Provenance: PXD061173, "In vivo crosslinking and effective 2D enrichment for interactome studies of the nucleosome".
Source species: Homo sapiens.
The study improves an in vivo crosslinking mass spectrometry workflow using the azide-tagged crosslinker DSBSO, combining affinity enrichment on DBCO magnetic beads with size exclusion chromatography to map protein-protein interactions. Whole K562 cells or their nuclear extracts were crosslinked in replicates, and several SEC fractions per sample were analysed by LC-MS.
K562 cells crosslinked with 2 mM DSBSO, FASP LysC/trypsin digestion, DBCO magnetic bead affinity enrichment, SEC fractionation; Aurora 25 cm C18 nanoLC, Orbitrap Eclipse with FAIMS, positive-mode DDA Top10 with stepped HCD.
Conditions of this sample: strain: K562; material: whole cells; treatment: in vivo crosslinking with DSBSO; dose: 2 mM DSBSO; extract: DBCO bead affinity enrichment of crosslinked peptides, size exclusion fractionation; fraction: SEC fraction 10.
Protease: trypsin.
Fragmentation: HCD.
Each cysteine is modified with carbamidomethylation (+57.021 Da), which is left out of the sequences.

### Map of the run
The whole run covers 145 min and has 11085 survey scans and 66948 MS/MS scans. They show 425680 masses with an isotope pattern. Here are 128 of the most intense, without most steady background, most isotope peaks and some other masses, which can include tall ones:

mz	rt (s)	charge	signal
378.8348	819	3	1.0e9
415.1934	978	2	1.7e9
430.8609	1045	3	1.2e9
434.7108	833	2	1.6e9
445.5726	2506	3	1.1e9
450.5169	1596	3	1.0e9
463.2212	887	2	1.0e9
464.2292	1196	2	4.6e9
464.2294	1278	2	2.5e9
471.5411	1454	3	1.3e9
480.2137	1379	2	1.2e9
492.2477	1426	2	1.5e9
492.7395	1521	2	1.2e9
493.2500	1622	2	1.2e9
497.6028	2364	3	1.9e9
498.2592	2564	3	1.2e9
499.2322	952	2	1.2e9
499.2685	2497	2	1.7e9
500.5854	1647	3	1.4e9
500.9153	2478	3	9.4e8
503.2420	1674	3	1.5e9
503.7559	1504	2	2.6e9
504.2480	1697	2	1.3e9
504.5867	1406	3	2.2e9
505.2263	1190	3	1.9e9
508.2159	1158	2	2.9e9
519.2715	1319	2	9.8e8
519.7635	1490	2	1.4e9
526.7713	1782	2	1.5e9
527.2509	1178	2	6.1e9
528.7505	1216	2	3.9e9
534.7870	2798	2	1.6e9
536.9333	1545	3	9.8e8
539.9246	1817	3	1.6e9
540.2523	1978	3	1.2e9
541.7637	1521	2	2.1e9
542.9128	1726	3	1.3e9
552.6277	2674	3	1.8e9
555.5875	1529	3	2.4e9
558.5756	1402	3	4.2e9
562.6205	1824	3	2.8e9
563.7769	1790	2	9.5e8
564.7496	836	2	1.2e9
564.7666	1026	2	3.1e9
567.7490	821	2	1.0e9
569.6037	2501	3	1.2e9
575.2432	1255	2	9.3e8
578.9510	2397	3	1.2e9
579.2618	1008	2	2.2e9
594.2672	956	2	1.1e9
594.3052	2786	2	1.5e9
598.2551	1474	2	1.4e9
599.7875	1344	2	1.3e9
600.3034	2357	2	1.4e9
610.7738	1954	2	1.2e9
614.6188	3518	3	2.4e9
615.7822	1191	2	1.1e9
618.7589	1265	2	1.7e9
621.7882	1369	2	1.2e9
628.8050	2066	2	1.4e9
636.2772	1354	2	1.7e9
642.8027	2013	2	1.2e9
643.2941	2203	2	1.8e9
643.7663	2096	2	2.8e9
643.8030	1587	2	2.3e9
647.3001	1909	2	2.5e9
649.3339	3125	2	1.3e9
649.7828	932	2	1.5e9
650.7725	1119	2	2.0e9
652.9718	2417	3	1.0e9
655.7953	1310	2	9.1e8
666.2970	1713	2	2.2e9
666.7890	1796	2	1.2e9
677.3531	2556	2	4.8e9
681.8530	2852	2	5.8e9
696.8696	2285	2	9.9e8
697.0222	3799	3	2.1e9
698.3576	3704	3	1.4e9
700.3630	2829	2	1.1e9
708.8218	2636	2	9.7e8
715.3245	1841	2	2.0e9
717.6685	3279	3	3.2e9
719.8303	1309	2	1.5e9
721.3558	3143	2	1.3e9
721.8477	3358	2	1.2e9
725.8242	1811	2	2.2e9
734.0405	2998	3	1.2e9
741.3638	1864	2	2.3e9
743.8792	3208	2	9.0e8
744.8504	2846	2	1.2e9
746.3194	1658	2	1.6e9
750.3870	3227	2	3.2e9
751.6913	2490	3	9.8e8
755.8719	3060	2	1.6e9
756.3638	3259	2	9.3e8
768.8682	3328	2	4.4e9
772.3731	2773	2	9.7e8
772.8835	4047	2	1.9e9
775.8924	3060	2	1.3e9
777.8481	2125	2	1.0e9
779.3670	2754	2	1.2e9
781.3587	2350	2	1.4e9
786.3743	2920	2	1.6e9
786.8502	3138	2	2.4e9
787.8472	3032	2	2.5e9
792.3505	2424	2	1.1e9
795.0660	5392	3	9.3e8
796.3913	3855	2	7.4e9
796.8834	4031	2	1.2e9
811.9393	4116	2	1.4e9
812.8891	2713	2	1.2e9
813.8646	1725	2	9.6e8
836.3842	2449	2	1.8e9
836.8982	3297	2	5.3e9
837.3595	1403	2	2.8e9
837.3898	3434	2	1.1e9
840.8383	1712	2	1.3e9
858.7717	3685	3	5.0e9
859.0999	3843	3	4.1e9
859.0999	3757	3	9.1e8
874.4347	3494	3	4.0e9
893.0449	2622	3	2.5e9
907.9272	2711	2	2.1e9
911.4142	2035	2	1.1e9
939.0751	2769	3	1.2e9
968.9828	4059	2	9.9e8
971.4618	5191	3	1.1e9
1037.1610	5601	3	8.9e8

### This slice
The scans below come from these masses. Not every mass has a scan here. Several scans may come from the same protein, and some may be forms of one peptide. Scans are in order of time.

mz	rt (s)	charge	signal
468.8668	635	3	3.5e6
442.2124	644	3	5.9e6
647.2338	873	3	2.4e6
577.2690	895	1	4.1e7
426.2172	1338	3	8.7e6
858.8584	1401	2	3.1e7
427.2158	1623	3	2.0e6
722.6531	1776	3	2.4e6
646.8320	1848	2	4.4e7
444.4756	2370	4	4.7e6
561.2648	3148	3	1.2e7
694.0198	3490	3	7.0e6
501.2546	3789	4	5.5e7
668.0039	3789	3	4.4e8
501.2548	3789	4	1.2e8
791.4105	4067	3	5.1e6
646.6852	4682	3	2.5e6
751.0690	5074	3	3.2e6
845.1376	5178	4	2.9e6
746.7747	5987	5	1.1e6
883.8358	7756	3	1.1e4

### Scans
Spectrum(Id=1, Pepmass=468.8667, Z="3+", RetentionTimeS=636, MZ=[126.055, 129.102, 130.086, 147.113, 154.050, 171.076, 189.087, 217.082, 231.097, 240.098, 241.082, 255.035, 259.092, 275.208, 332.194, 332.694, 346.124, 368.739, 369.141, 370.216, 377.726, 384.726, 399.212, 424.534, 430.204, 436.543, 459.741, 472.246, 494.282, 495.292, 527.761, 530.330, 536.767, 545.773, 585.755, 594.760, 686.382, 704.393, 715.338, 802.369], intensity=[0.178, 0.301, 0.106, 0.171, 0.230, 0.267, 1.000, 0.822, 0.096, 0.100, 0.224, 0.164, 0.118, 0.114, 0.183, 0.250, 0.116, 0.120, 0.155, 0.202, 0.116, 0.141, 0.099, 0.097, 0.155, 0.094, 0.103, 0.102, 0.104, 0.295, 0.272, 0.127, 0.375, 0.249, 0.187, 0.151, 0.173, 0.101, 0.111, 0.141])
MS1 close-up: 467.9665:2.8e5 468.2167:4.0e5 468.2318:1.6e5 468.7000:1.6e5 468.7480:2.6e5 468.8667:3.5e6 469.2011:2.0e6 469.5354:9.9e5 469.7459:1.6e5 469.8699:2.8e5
Candidate peptides:
* SEEEQSSSS(+79.97)VKK, 0.50
* SEEEQSSS(+79.97)SVKK, 0.40
* SEEEQSS(+79.97)SSVKK, 0.05
Fragment assignments for the first candidate:
129.102 → y1-H2O+
130.086 → y1-NH3+
147.113 → y1+
189.087 → a2+
217.082 → b2+
231.097 → int(EE-CO)
241.082 → int(EE-H2O)
255.035 → int(SS(+79.97))
259.092 → int(EE)
275.208 → y2+
346.124 → b3+
530.330 → y5-H3PO4+
545.773 → y10-H3PO4++
585.755 → y10-H2O++
594.760 → y10++
704.393 → y7-H3PO4+
715.338 → y6+
802.369 → y7+

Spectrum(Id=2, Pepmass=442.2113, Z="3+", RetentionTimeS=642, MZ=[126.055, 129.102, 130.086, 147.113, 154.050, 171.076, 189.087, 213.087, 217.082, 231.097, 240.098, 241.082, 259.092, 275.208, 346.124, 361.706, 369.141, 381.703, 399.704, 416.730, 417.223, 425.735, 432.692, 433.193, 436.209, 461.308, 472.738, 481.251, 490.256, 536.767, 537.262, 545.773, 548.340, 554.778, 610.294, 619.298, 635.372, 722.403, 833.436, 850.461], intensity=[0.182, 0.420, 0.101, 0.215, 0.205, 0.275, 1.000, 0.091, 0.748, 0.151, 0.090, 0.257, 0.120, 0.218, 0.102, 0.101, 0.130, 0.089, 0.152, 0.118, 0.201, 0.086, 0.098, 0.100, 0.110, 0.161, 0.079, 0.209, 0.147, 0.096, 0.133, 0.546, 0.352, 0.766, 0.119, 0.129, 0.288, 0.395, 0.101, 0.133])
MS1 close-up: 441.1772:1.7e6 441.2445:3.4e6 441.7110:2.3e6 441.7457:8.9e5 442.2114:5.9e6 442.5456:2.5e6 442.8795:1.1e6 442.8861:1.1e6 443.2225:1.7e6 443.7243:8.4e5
Candidate peptides:
* SEEEQSSSSVKK, 0.99
Fragment assignments:
129.102 → y1-H2O+
130.086 → y1-NH3+
147.113 → y1+
189.087 → a2+
217.082 → b2+
231.097 → int(EE-CO)
241.082 → int(EE-H2O)
259.092 → int(EE)
275.208 → y2+
346.124 → b3+
361.706 → y7++
416.730 → y8-H2O++
417.223 → y8-NH3++
425.735 → y8++
436.209 → p-H2O+++
461.308 → y4+
481.251 → y9-H2O++
490.256 → y9++
545.773 → y10-H2O++
548.340 → y5+
554.778 → y10++
610.294 → y11-H2O++
619.298 → y11++
635.372 → y6+
722.403 → y7+
833.436 → y8-NH3+
850.461 → y8+

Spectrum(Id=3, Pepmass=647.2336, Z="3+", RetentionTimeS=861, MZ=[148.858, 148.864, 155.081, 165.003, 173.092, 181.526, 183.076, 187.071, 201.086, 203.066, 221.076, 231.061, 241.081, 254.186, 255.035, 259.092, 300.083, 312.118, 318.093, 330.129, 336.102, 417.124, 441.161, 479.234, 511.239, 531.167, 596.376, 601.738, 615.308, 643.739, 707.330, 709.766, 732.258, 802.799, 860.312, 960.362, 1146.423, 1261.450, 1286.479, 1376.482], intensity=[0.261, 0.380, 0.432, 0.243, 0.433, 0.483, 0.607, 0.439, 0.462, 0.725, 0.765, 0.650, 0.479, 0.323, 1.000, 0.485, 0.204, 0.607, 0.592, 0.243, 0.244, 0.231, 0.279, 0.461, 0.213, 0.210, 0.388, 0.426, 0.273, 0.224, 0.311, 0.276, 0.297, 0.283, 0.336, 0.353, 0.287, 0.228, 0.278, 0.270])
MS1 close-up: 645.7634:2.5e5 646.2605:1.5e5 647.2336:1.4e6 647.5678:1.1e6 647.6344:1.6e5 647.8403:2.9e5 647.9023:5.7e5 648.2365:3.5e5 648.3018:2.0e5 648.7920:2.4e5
Candidate peptides:
* EAEEGEDDRDSANGEDDS, 0.90
Fragment assignments:
173.092 → a2+
183.076 → b2-H2O+
187.071 → int(EG)
201.086 → b2+
203.066 → y2-H2O+
221.076 → y2+
231.061 → int(DD)
241.081 → int(EE-H2O)
259.092 → int(EE)
312.118 → b3-H2O+
318.093 → y3-H2O+
330.129 → b3+
336.102 → y3+
417.124 → int(GEDD)
441.161 → b4-H2O+
643.739 → b12-H2O++
709.766 → b13++
732.258 → y14-H2O++
802.799 → b15++
860.312 → b16++
1146.423 → b10+
1286.479 → b12-H2O+

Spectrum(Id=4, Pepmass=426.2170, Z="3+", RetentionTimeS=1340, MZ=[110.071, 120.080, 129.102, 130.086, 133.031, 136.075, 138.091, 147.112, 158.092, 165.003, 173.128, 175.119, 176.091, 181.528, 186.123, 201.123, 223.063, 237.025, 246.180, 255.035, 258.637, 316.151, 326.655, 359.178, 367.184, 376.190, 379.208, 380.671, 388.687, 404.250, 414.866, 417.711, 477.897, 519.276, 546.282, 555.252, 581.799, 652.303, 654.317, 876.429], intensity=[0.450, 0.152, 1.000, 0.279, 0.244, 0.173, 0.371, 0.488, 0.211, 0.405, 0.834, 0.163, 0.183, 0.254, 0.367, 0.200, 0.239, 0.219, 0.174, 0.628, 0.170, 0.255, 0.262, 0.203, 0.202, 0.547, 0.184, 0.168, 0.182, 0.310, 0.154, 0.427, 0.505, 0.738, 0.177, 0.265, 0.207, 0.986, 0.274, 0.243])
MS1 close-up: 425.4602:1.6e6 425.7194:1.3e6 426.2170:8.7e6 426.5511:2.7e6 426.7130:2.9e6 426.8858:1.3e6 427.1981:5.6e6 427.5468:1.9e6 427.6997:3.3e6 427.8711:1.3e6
Candidate peptides:
* NASKDEIDSAVK, 0.99
Fragment assignments:
129.102 → y1-H2O+
130.086 → y1-NH3+
147.112 → y1+
158.092 → a2+
246.180 → y2+
316.151 → int(IDS)
404.250 → y4+
519.276 → y5+
546.282 → y10++
581.799 → y11++
876.429 → y8+

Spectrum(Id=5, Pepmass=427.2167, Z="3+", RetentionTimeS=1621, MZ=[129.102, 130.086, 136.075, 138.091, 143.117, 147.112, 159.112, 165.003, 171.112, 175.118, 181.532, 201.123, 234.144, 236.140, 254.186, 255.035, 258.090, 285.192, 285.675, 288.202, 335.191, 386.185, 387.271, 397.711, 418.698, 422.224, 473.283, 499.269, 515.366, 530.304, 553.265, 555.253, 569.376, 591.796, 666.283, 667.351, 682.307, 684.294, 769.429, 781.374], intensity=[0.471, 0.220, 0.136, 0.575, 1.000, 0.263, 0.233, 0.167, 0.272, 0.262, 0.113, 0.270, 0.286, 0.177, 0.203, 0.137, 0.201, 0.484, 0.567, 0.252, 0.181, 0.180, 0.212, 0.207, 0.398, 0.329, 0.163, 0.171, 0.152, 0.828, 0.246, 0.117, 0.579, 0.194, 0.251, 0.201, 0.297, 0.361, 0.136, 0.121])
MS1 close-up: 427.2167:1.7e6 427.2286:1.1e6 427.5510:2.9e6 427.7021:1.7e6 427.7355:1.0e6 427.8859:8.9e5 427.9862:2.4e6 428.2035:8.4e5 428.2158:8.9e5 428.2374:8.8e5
Candidate peptides:
* PCKIVEMSTSK, 0.99
Fragment assignments:
129.102 → y1-H2O+
130.086 → y1-NH3+
147.112 → y1+
234.144 → y2+
258.090 → b2+
335.191 → y3+
386.185 → b3+
422.224 → y4+
499.269 → b4+
553.265 → y5+
591.796 → y10++
682.307 → y6+
781.374 → y7+

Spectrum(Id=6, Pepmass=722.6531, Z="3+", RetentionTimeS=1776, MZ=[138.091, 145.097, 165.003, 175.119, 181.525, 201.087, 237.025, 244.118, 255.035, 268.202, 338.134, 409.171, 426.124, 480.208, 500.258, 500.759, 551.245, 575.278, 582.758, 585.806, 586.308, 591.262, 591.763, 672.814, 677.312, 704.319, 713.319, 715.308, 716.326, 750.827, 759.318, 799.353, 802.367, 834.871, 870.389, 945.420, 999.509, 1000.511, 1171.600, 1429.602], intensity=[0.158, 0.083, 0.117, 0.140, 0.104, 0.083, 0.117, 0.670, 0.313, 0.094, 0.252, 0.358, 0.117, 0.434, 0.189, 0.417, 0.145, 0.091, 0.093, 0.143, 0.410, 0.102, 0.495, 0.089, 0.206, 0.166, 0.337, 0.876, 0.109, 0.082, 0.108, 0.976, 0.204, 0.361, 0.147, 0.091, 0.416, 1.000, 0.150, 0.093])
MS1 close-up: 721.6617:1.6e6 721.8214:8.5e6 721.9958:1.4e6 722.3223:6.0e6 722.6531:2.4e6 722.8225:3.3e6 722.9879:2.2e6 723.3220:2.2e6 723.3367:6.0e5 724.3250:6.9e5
Candidate peptides:
* EPEAAAPAPGTGGDSVCGETHR, 0.90
Fragment assignments:
175.119 → y1+
338.134 → b3-H2O+
409.171 → b4-H2O+
480.208 → b5-H2O+
551.245 → b6-H2O+
715.308 → y14++
750.827 → y15++
759.318 → y6+
799.353 → y16++
834.871 → y17++
870.389 → y18++
945.420 → y8+
1429.602 → y14+

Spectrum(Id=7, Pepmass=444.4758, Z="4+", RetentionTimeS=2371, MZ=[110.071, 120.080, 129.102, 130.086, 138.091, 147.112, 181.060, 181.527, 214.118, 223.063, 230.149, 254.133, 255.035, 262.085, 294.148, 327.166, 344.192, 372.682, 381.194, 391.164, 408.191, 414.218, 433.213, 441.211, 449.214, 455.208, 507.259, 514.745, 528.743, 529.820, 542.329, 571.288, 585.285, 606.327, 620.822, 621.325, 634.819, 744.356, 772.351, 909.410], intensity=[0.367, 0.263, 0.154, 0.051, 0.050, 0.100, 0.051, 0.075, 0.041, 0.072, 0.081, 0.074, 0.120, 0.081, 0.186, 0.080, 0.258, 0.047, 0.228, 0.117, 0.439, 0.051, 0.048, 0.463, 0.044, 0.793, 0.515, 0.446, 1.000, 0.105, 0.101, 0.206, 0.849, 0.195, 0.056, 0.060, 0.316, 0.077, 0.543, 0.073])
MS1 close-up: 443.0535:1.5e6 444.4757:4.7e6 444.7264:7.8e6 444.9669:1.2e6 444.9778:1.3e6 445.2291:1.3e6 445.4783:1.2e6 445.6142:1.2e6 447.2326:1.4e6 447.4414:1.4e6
Candidate peptides:
* YREWHHFLVVNM(+15.99)K, 0.99
Fragment assignments:
110.071 → Imm-H
120.080 → Imm-F
129.102 → y1-H2O+
130.086 → y1-NH3+
147.112 → y1+
214.118 → int(VN)
230.149 → y2-CH4SO+
254.133 → y4++
262.085 → int(NM(+15.99))
294.148 → y2+
344.192 → y3-CH4SO+
391.164 → y3-NH3+
408.191 → y3+
449.214 → b3+
455.208 → b6++
507.259 → y4+
528.743 → b7++
542.329 → y5-CH4SO+
585.285 → b8++
606.327 → y5+
634.819 → b9++
744.356 → a5+
772.351 → b5+
909.410 → b6+

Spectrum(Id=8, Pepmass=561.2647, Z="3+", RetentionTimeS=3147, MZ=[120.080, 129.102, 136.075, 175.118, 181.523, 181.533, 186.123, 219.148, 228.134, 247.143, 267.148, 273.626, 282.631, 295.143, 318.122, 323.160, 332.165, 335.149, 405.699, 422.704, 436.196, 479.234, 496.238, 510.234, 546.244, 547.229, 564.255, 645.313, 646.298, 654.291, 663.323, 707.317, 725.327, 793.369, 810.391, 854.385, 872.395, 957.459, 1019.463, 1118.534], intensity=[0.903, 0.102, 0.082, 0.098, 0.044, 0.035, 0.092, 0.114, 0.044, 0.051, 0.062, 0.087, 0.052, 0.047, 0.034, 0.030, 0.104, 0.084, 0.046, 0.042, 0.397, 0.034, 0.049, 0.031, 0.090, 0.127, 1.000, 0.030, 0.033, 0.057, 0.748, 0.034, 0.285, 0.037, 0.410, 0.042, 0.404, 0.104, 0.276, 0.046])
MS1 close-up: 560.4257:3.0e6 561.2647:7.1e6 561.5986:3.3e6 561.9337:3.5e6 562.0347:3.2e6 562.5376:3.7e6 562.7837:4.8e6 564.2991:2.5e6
Candidate peptides:
* GKMSSYAFFVQTCR, 0.90
* GKM(+15.99)SAYAFFVQTCR, 0.05
Fragment assignments for the first candidate:
120.080 → Imm-F
136.075 → Imm-Y
175.118 → y1+
186.123 → b2+
219.148 → int(FV-CO)
228.134 → int(VQ)
247.143 → int(FV)
267.148 → int(FF-CO)
273.626 → y4-H2O++
282.631 → y4++
295.143 → int(FF)
318.122 → y2-NH3+
323.160 → y5-H2O++
332.165 → y5++
335.149 → y2+
405.699 → y6++
436.196 → y3+
479.234 → y7++
510.234 → b9++
546.244 → y4-H2O+
547.229 → y4-NH3+
564.255 → y4+
645.313 → y5-H2O+
646.298 → y5-NH3+
654.291 → b6+
663.323 → y5+
707.317 → b7-H2O+
725.327 → b7+
793.369 → y6-NH3+
810.391 → y6+
854.385 → b8-H2O+
872.395 → b8+
957.459 → y7+
1019.463 → b9+
1118.534 → b10+

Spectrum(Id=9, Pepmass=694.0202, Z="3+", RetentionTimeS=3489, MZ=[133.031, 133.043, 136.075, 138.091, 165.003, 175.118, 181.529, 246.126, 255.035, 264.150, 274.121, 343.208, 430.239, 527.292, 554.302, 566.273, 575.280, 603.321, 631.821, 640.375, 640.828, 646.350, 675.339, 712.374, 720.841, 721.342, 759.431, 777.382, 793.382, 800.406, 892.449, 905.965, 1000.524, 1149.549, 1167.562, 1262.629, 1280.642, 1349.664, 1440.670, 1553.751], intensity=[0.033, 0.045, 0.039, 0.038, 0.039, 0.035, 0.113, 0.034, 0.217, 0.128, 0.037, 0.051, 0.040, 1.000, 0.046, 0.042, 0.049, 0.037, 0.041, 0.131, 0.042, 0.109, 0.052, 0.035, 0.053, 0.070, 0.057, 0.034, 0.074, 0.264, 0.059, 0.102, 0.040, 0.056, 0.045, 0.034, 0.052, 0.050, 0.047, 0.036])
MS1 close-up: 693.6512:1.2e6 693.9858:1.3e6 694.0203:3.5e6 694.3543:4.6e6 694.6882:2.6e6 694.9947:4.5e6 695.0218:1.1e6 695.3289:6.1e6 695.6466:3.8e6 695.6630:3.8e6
Candidate peptides:
* VDSPSHGLVTSSLCIPSPAR, 0.99
Fragment assignments:
133.043 → Imm-C(cam)
175.118 → y1+
246.126 → int(LC-CO)
264.150 → y5++
274.121 → int(LC)
343.208 → y3+
430.239 → y4+
527.292 → y5+
575.280 → b12-H2O++
631.821 → b13-H2O++
640.375 → y6+
640.828 → b13++
720.841 → b14++
721.342 → b14++ M+1
777.382 → b15++
793.382 → b8+
800.406 → y7+
892.449 → b9+
1000.524 → y9+
1149.549 → b12-H2O+
1167.562 → b12+
1262.629 → b13-H2O+
1280.642 → b13+
1440.670 → b14+
1553.751 → b15+

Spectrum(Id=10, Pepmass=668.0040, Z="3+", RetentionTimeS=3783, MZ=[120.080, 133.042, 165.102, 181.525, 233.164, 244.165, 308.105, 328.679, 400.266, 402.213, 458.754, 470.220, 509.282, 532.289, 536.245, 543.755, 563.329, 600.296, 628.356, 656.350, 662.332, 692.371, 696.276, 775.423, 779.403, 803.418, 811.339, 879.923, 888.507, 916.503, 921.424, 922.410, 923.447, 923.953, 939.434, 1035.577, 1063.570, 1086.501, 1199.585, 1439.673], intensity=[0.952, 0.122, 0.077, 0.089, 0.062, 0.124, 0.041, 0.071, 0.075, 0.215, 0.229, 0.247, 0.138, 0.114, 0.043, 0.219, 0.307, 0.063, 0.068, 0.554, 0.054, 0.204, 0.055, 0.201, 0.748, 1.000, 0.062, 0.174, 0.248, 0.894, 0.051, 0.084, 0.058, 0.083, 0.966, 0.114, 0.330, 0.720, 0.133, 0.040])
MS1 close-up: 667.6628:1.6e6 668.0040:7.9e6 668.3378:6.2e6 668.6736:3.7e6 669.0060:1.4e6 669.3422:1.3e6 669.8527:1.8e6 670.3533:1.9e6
Candidate peptides:
* RPPSAFFLFCSEYRPK, 0.99
Fragment assignments:
120.080 → Imm-F
133.042 → Imm-C(cam)
244.165 → y2+
308.105 → int(FC)
328.679 → b6++
400.266 → y3+
402.213 → b7++
458.754 → b8++
470.220 → y7++
509.282 → b5+
532.289 → b9++
536.245 → int(SEYR)
543.755 → y8++
563.329 → y4+
600.296 → y9++
628.356 → a6+
656.350 → b6+
662.332 → p-NH3+++
692.371 → y5+
775.423 → a7+
779.403 → y6+
803.418 → b7+
879.923 → b14++
888.507 → a8+
916.503 → b8+
921.424 → y7-H2O+
922.410 → y7-NH3+
923.447 → y15++
923.953 → y15++ M+1
939.434 → y7+
1035.577 → a9+
1063.570 → b9+
1086.501 → y8+
1199.585 → y9+
1439.673 → b12+

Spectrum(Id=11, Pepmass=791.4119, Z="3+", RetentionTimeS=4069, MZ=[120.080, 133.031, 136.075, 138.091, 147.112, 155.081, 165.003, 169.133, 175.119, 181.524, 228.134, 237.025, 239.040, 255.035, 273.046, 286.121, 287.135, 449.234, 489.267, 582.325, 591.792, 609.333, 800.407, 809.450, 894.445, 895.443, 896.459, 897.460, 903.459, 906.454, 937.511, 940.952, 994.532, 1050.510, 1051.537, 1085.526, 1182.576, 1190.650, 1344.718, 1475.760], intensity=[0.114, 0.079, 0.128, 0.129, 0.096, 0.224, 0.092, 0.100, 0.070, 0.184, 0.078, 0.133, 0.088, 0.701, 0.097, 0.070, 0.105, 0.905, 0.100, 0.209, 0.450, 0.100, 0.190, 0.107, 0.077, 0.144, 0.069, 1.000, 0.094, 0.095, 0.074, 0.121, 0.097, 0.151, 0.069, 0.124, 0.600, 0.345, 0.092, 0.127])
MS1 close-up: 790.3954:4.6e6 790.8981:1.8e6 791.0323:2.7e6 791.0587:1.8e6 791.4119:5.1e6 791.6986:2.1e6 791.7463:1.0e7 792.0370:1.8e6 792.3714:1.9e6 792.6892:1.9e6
Candidate peptides:
* GGATPVVGAVQGPVPGMPPMTQAPR, 0.90
Fragment assignments:
155.081 → int(GP)
175.119 → y1+
228.134 → int(VQ)
286.121 → int(PGM)
287.135 → b4+
449.234 → y8++
582.325 → b7+
591.792 → y11++
800.407 → y7+
809.450 → b10+
897.460 → y8+
937.511 → b11+
994.532 → b12+
1085.526 → y10+
1182.576 → y11+
1190.650 → b14+
1344.718 → b16+
1475.760 → b17+

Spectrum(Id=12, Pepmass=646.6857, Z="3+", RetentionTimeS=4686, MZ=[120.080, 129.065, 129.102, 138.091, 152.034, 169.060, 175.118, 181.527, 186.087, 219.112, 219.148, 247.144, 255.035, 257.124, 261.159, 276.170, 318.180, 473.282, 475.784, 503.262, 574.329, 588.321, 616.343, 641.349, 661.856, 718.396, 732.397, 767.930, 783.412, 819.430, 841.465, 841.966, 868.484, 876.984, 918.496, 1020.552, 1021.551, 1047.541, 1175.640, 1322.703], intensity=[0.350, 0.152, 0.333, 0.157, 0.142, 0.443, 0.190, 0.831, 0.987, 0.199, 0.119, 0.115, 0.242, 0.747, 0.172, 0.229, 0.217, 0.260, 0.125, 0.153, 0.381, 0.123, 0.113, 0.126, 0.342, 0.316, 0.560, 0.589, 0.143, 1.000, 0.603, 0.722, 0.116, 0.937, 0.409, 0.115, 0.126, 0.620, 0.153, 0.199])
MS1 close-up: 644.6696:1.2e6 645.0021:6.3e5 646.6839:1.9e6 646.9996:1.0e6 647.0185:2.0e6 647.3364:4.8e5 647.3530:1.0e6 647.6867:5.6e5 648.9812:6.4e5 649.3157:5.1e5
Candidate peptides:
* GQAFVIFKEVSSATNALR, 0.99
Fragment assignments:
120.080 → Imm-F
169.060 → b2-NH3+
175.118 → y1+
186.087 → b2+
219.112 → int(AF)
219.148 → int(FV-CO)
247.144 → int(FV)
257.124 → b3+
261.159 → int(IF)
276.170 → int(FK)
318.180 → int(AFV)
473.282 → y4+
503.262 → b5+
574.329 → y5+
588.321 → y11++
616.343 → b6+
661.856 → y12++
718.396 → y13++
732.397 → y7+
767.930 → y14++
819.430 → y8+
841.465 → y15++
841.966 → y15++ M+1
876.984 → y16++
918.496 → y9+
1020.552 → b9+
1021.551 → b9+ M+1
1047.541 → y10+
1175.640 → y11+
1322.703 → y12+

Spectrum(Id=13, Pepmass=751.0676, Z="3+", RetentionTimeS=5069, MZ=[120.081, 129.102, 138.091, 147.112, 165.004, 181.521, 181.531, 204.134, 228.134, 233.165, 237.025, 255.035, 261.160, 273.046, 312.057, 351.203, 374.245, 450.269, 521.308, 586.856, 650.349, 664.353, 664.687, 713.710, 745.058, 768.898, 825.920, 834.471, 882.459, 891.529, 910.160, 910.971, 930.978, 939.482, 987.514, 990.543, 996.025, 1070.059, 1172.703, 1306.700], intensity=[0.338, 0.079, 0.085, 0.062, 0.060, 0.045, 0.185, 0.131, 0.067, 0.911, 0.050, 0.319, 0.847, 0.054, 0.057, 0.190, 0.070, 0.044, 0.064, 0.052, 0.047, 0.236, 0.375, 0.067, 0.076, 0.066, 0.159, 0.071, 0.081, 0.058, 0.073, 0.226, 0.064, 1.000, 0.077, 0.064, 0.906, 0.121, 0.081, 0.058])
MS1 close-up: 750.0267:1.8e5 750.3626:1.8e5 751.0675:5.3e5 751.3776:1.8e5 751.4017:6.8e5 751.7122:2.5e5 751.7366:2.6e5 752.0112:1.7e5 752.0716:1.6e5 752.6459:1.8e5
Candidate peptides:
* LFIGGLNTETNEKALEAVFGK, 0.99
Fragment assignments:
120.081 → Imm-F
129.102 → y1-H2O+
147.112 → y1+
204.134 → y2+
228.134 → int(LN)
233.165 → a2+
261.160 → b2+
351.203 → y3+
374.245 → b3+
450.269 → y4+
521.308 → y5+
650.349 → y6+
664.353 → y19+++
664.687 → y19+++ M+1
768.898 → y14++
825.920 → y15++
834.471 → y8+
882.459 → y16++
910.971 → y17++
930.978 → y18-NH3++
939.482 → y18++
987.514 → y19-NH3++
996.025 → y19++
1306.700 → y12+

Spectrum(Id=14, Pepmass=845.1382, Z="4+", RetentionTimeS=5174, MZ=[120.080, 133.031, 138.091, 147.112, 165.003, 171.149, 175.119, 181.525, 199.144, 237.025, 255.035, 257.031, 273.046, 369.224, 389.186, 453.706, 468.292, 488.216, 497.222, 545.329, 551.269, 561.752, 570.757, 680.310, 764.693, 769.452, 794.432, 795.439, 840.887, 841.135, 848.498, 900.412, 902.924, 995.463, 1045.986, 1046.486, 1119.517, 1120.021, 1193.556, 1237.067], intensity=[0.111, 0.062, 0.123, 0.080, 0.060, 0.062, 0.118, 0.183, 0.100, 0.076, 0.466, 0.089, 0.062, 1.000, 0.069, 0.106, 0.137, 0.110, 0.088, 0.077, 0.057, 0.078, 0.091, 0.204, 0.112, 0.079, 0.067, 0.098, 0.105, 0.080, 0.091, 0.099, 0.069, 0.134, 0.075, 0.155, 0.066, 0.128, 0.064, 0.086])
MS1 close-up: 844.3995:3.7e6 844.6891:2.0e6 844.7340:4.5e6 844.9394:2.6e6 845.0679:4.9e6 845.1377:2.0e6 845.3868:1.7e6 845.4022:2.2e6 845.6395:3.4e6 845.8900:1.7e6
Candidate peptides:
* RQHEEPESFFTWFTDHSDAGADELGEVIK, 0.90
Fragment assignments:
120.080 → Imm-F
147.112 → y1+
389.186 → b6++
453.706 → b7++
488.216 → b8-H2O++
497.222 → b8++
545.329 → y5+
551.269 → b4+
561.752 → b9-H2O++
570.757 → b9++
680.310 → b5+
769.452 → y7-H2O+
840.887 → p-NH3++++
841.135 → p-NH3++++ M+1
995.463 → y18++
1045.986 → y19++
1046.486 → y19++ M+1
1119.517 → y20++
1120.021 → y20++ M+1

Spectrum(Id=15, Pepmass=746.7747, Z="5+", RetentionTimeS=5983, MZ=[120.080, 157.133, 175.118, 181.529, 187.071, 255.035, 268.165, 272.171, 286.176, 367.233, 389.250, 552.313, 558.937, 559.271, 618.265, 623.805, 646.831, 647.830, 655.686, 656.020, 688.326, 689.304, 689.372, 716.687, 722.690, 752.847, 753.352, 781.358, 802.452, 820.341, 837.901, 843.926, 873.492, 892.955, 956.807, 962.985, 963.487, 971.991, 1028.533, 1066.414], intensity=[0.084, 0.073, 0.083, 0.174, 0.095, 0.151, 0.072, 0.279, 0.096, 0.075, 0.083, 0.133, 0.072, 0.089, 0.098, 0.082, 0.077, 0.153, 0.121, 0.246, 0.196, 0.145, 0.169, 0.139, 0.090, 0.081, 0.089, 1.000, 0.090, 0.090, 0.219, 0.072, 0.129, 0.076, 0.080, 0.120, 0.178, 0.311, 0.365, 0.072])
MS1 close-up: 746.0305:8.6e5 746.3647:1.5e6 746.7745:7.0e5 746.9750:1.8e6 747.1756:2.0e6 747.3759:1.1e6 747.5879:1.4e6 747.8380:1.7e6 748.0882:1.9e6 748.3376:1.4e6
Candidate peptides:
* IPNFW(+3.99)VTTFVNHPQVSALLGEEDEEALHYLTR, 0.30
* another sequence or form, 0.70
Fragment assignments:
120.080 → Imm-F
175.118 → y1+
187.071 → int(GE)
389.250 → y3+
552.313 → y4+
558.937 → y14+++
559.271 → y14+++ M+1
623.805 → y10++
688.326 → y11++
689.372 → y5+
752.847 → y12++
753.352 → y12++ M+1
781.358 → y13++
802.452 → y6+
837.901 → y14++
873.492 → y7+
892.955 → b15++
956.807 → y25+++
962.985 → b17-H2O++
963.487 → b8+
971.991 → b17++
1028.533 → b18++

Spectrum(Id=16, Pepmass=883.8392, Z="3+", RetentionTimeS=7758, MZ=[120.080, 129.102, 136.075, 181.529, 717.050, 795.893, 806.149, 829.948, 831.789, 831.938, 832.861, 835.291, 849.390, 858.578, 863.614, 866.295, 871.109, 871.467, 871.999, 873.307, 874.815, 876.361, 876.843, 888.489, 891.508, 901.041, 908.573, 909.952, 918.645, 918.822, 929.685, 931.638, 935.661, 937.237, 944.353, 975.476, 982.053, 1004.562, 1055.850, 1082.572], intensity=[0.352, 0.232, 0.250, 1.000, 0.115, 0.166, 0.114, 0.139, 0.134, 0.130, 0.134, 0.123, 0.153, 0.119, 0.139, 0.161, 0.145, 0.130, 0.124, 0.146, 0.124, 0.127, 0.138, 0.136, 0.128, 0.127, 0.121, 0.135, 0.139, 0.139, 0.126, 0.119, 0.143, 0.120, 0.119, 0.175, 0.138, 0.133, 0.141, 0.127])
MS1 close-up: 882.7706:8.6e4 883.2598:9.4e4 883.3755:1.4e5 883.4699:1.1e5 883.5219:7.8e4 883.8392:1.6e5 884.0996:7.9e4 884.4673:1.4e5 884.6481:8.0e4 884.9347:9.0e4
Candidate peptides: unidentified

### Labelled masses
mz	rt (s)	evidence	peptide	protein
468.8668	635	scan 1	SEEEQSSSS(+79.97)VKK (site uncertain)	HNRNPC
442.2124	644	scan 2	SEEEQSSSSVKK	HNRNPC
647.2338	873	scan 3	EAEEGEDDRDSANGEDDS	HNRNPC
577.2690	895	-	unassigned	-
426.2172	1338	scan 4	NASKDEIDSAVK	WARS1
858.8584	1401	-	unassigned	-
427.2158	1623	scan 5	PCKIVEMSTSK	EIF5A (or a close relative)
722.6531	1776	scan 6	EPEAAAPAPGTGGDSVCGETHR	GOLGA2
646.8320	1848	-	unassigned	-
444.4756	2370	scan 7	YREWHHFLVVNM(+15.99)K	PEBP1
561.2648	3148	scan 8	GKMSSYAFFVQTCR	HMGB1 (or a close relative)
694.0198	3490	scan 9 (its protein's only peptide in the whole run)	VDSPSHGLVTSSLCIPSPAR	DAXX (rests on one peptide)
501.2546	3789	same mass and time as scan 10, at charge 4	RPPSAFFLFCSEYRPK	HMGB1
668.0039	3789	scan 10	RPPSAFFLFCSEYRPK	HMGB1
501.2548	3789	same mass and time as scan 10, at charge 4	RPPSAFFLFCSEYRPK	HMGB1
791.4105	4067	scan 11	GGATPVVGAVQGPVPGMPPMTQAPR	SNRPA
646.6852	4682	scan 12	GQAFVIFKEVSSATNALR	SNRPA
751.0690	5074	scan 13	LFIGGLNTETNEKALEAVFGK	RBMX
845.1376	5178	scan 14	RQHEEPESFFTWFTDHSDAGADELGEVIK	SET
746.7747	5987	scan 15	IPNFW(+3.99)VTTFVNHPQVSALLGEEDEEALHYLTR (only a guess)	SET, if the peptide is right
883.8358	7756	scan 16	unassigned	-

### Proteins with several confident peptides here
- Scans 1, 2 and 3: 2 peptides of Heterogeneous nuclear ribonucleoproteins C1/C2 (HNRNPC, P07910). These scans cover residues 233-244 and 289-306 of its 306 residues.
- Scans 8 and 10: 2 peptides of High mobility group protein B1 (HMGB1, P09429). These scans cover residues 11-24 and 97-112 of its 215 residues. 1 of the peptides could also come from a close relative.
- Scans 11 and 12: 2 peptides of U1 small nuclear ribonucleoprotein A (SNRPA, P09012). These scans cover residues 53-70 and 128-152 of its 282 residues.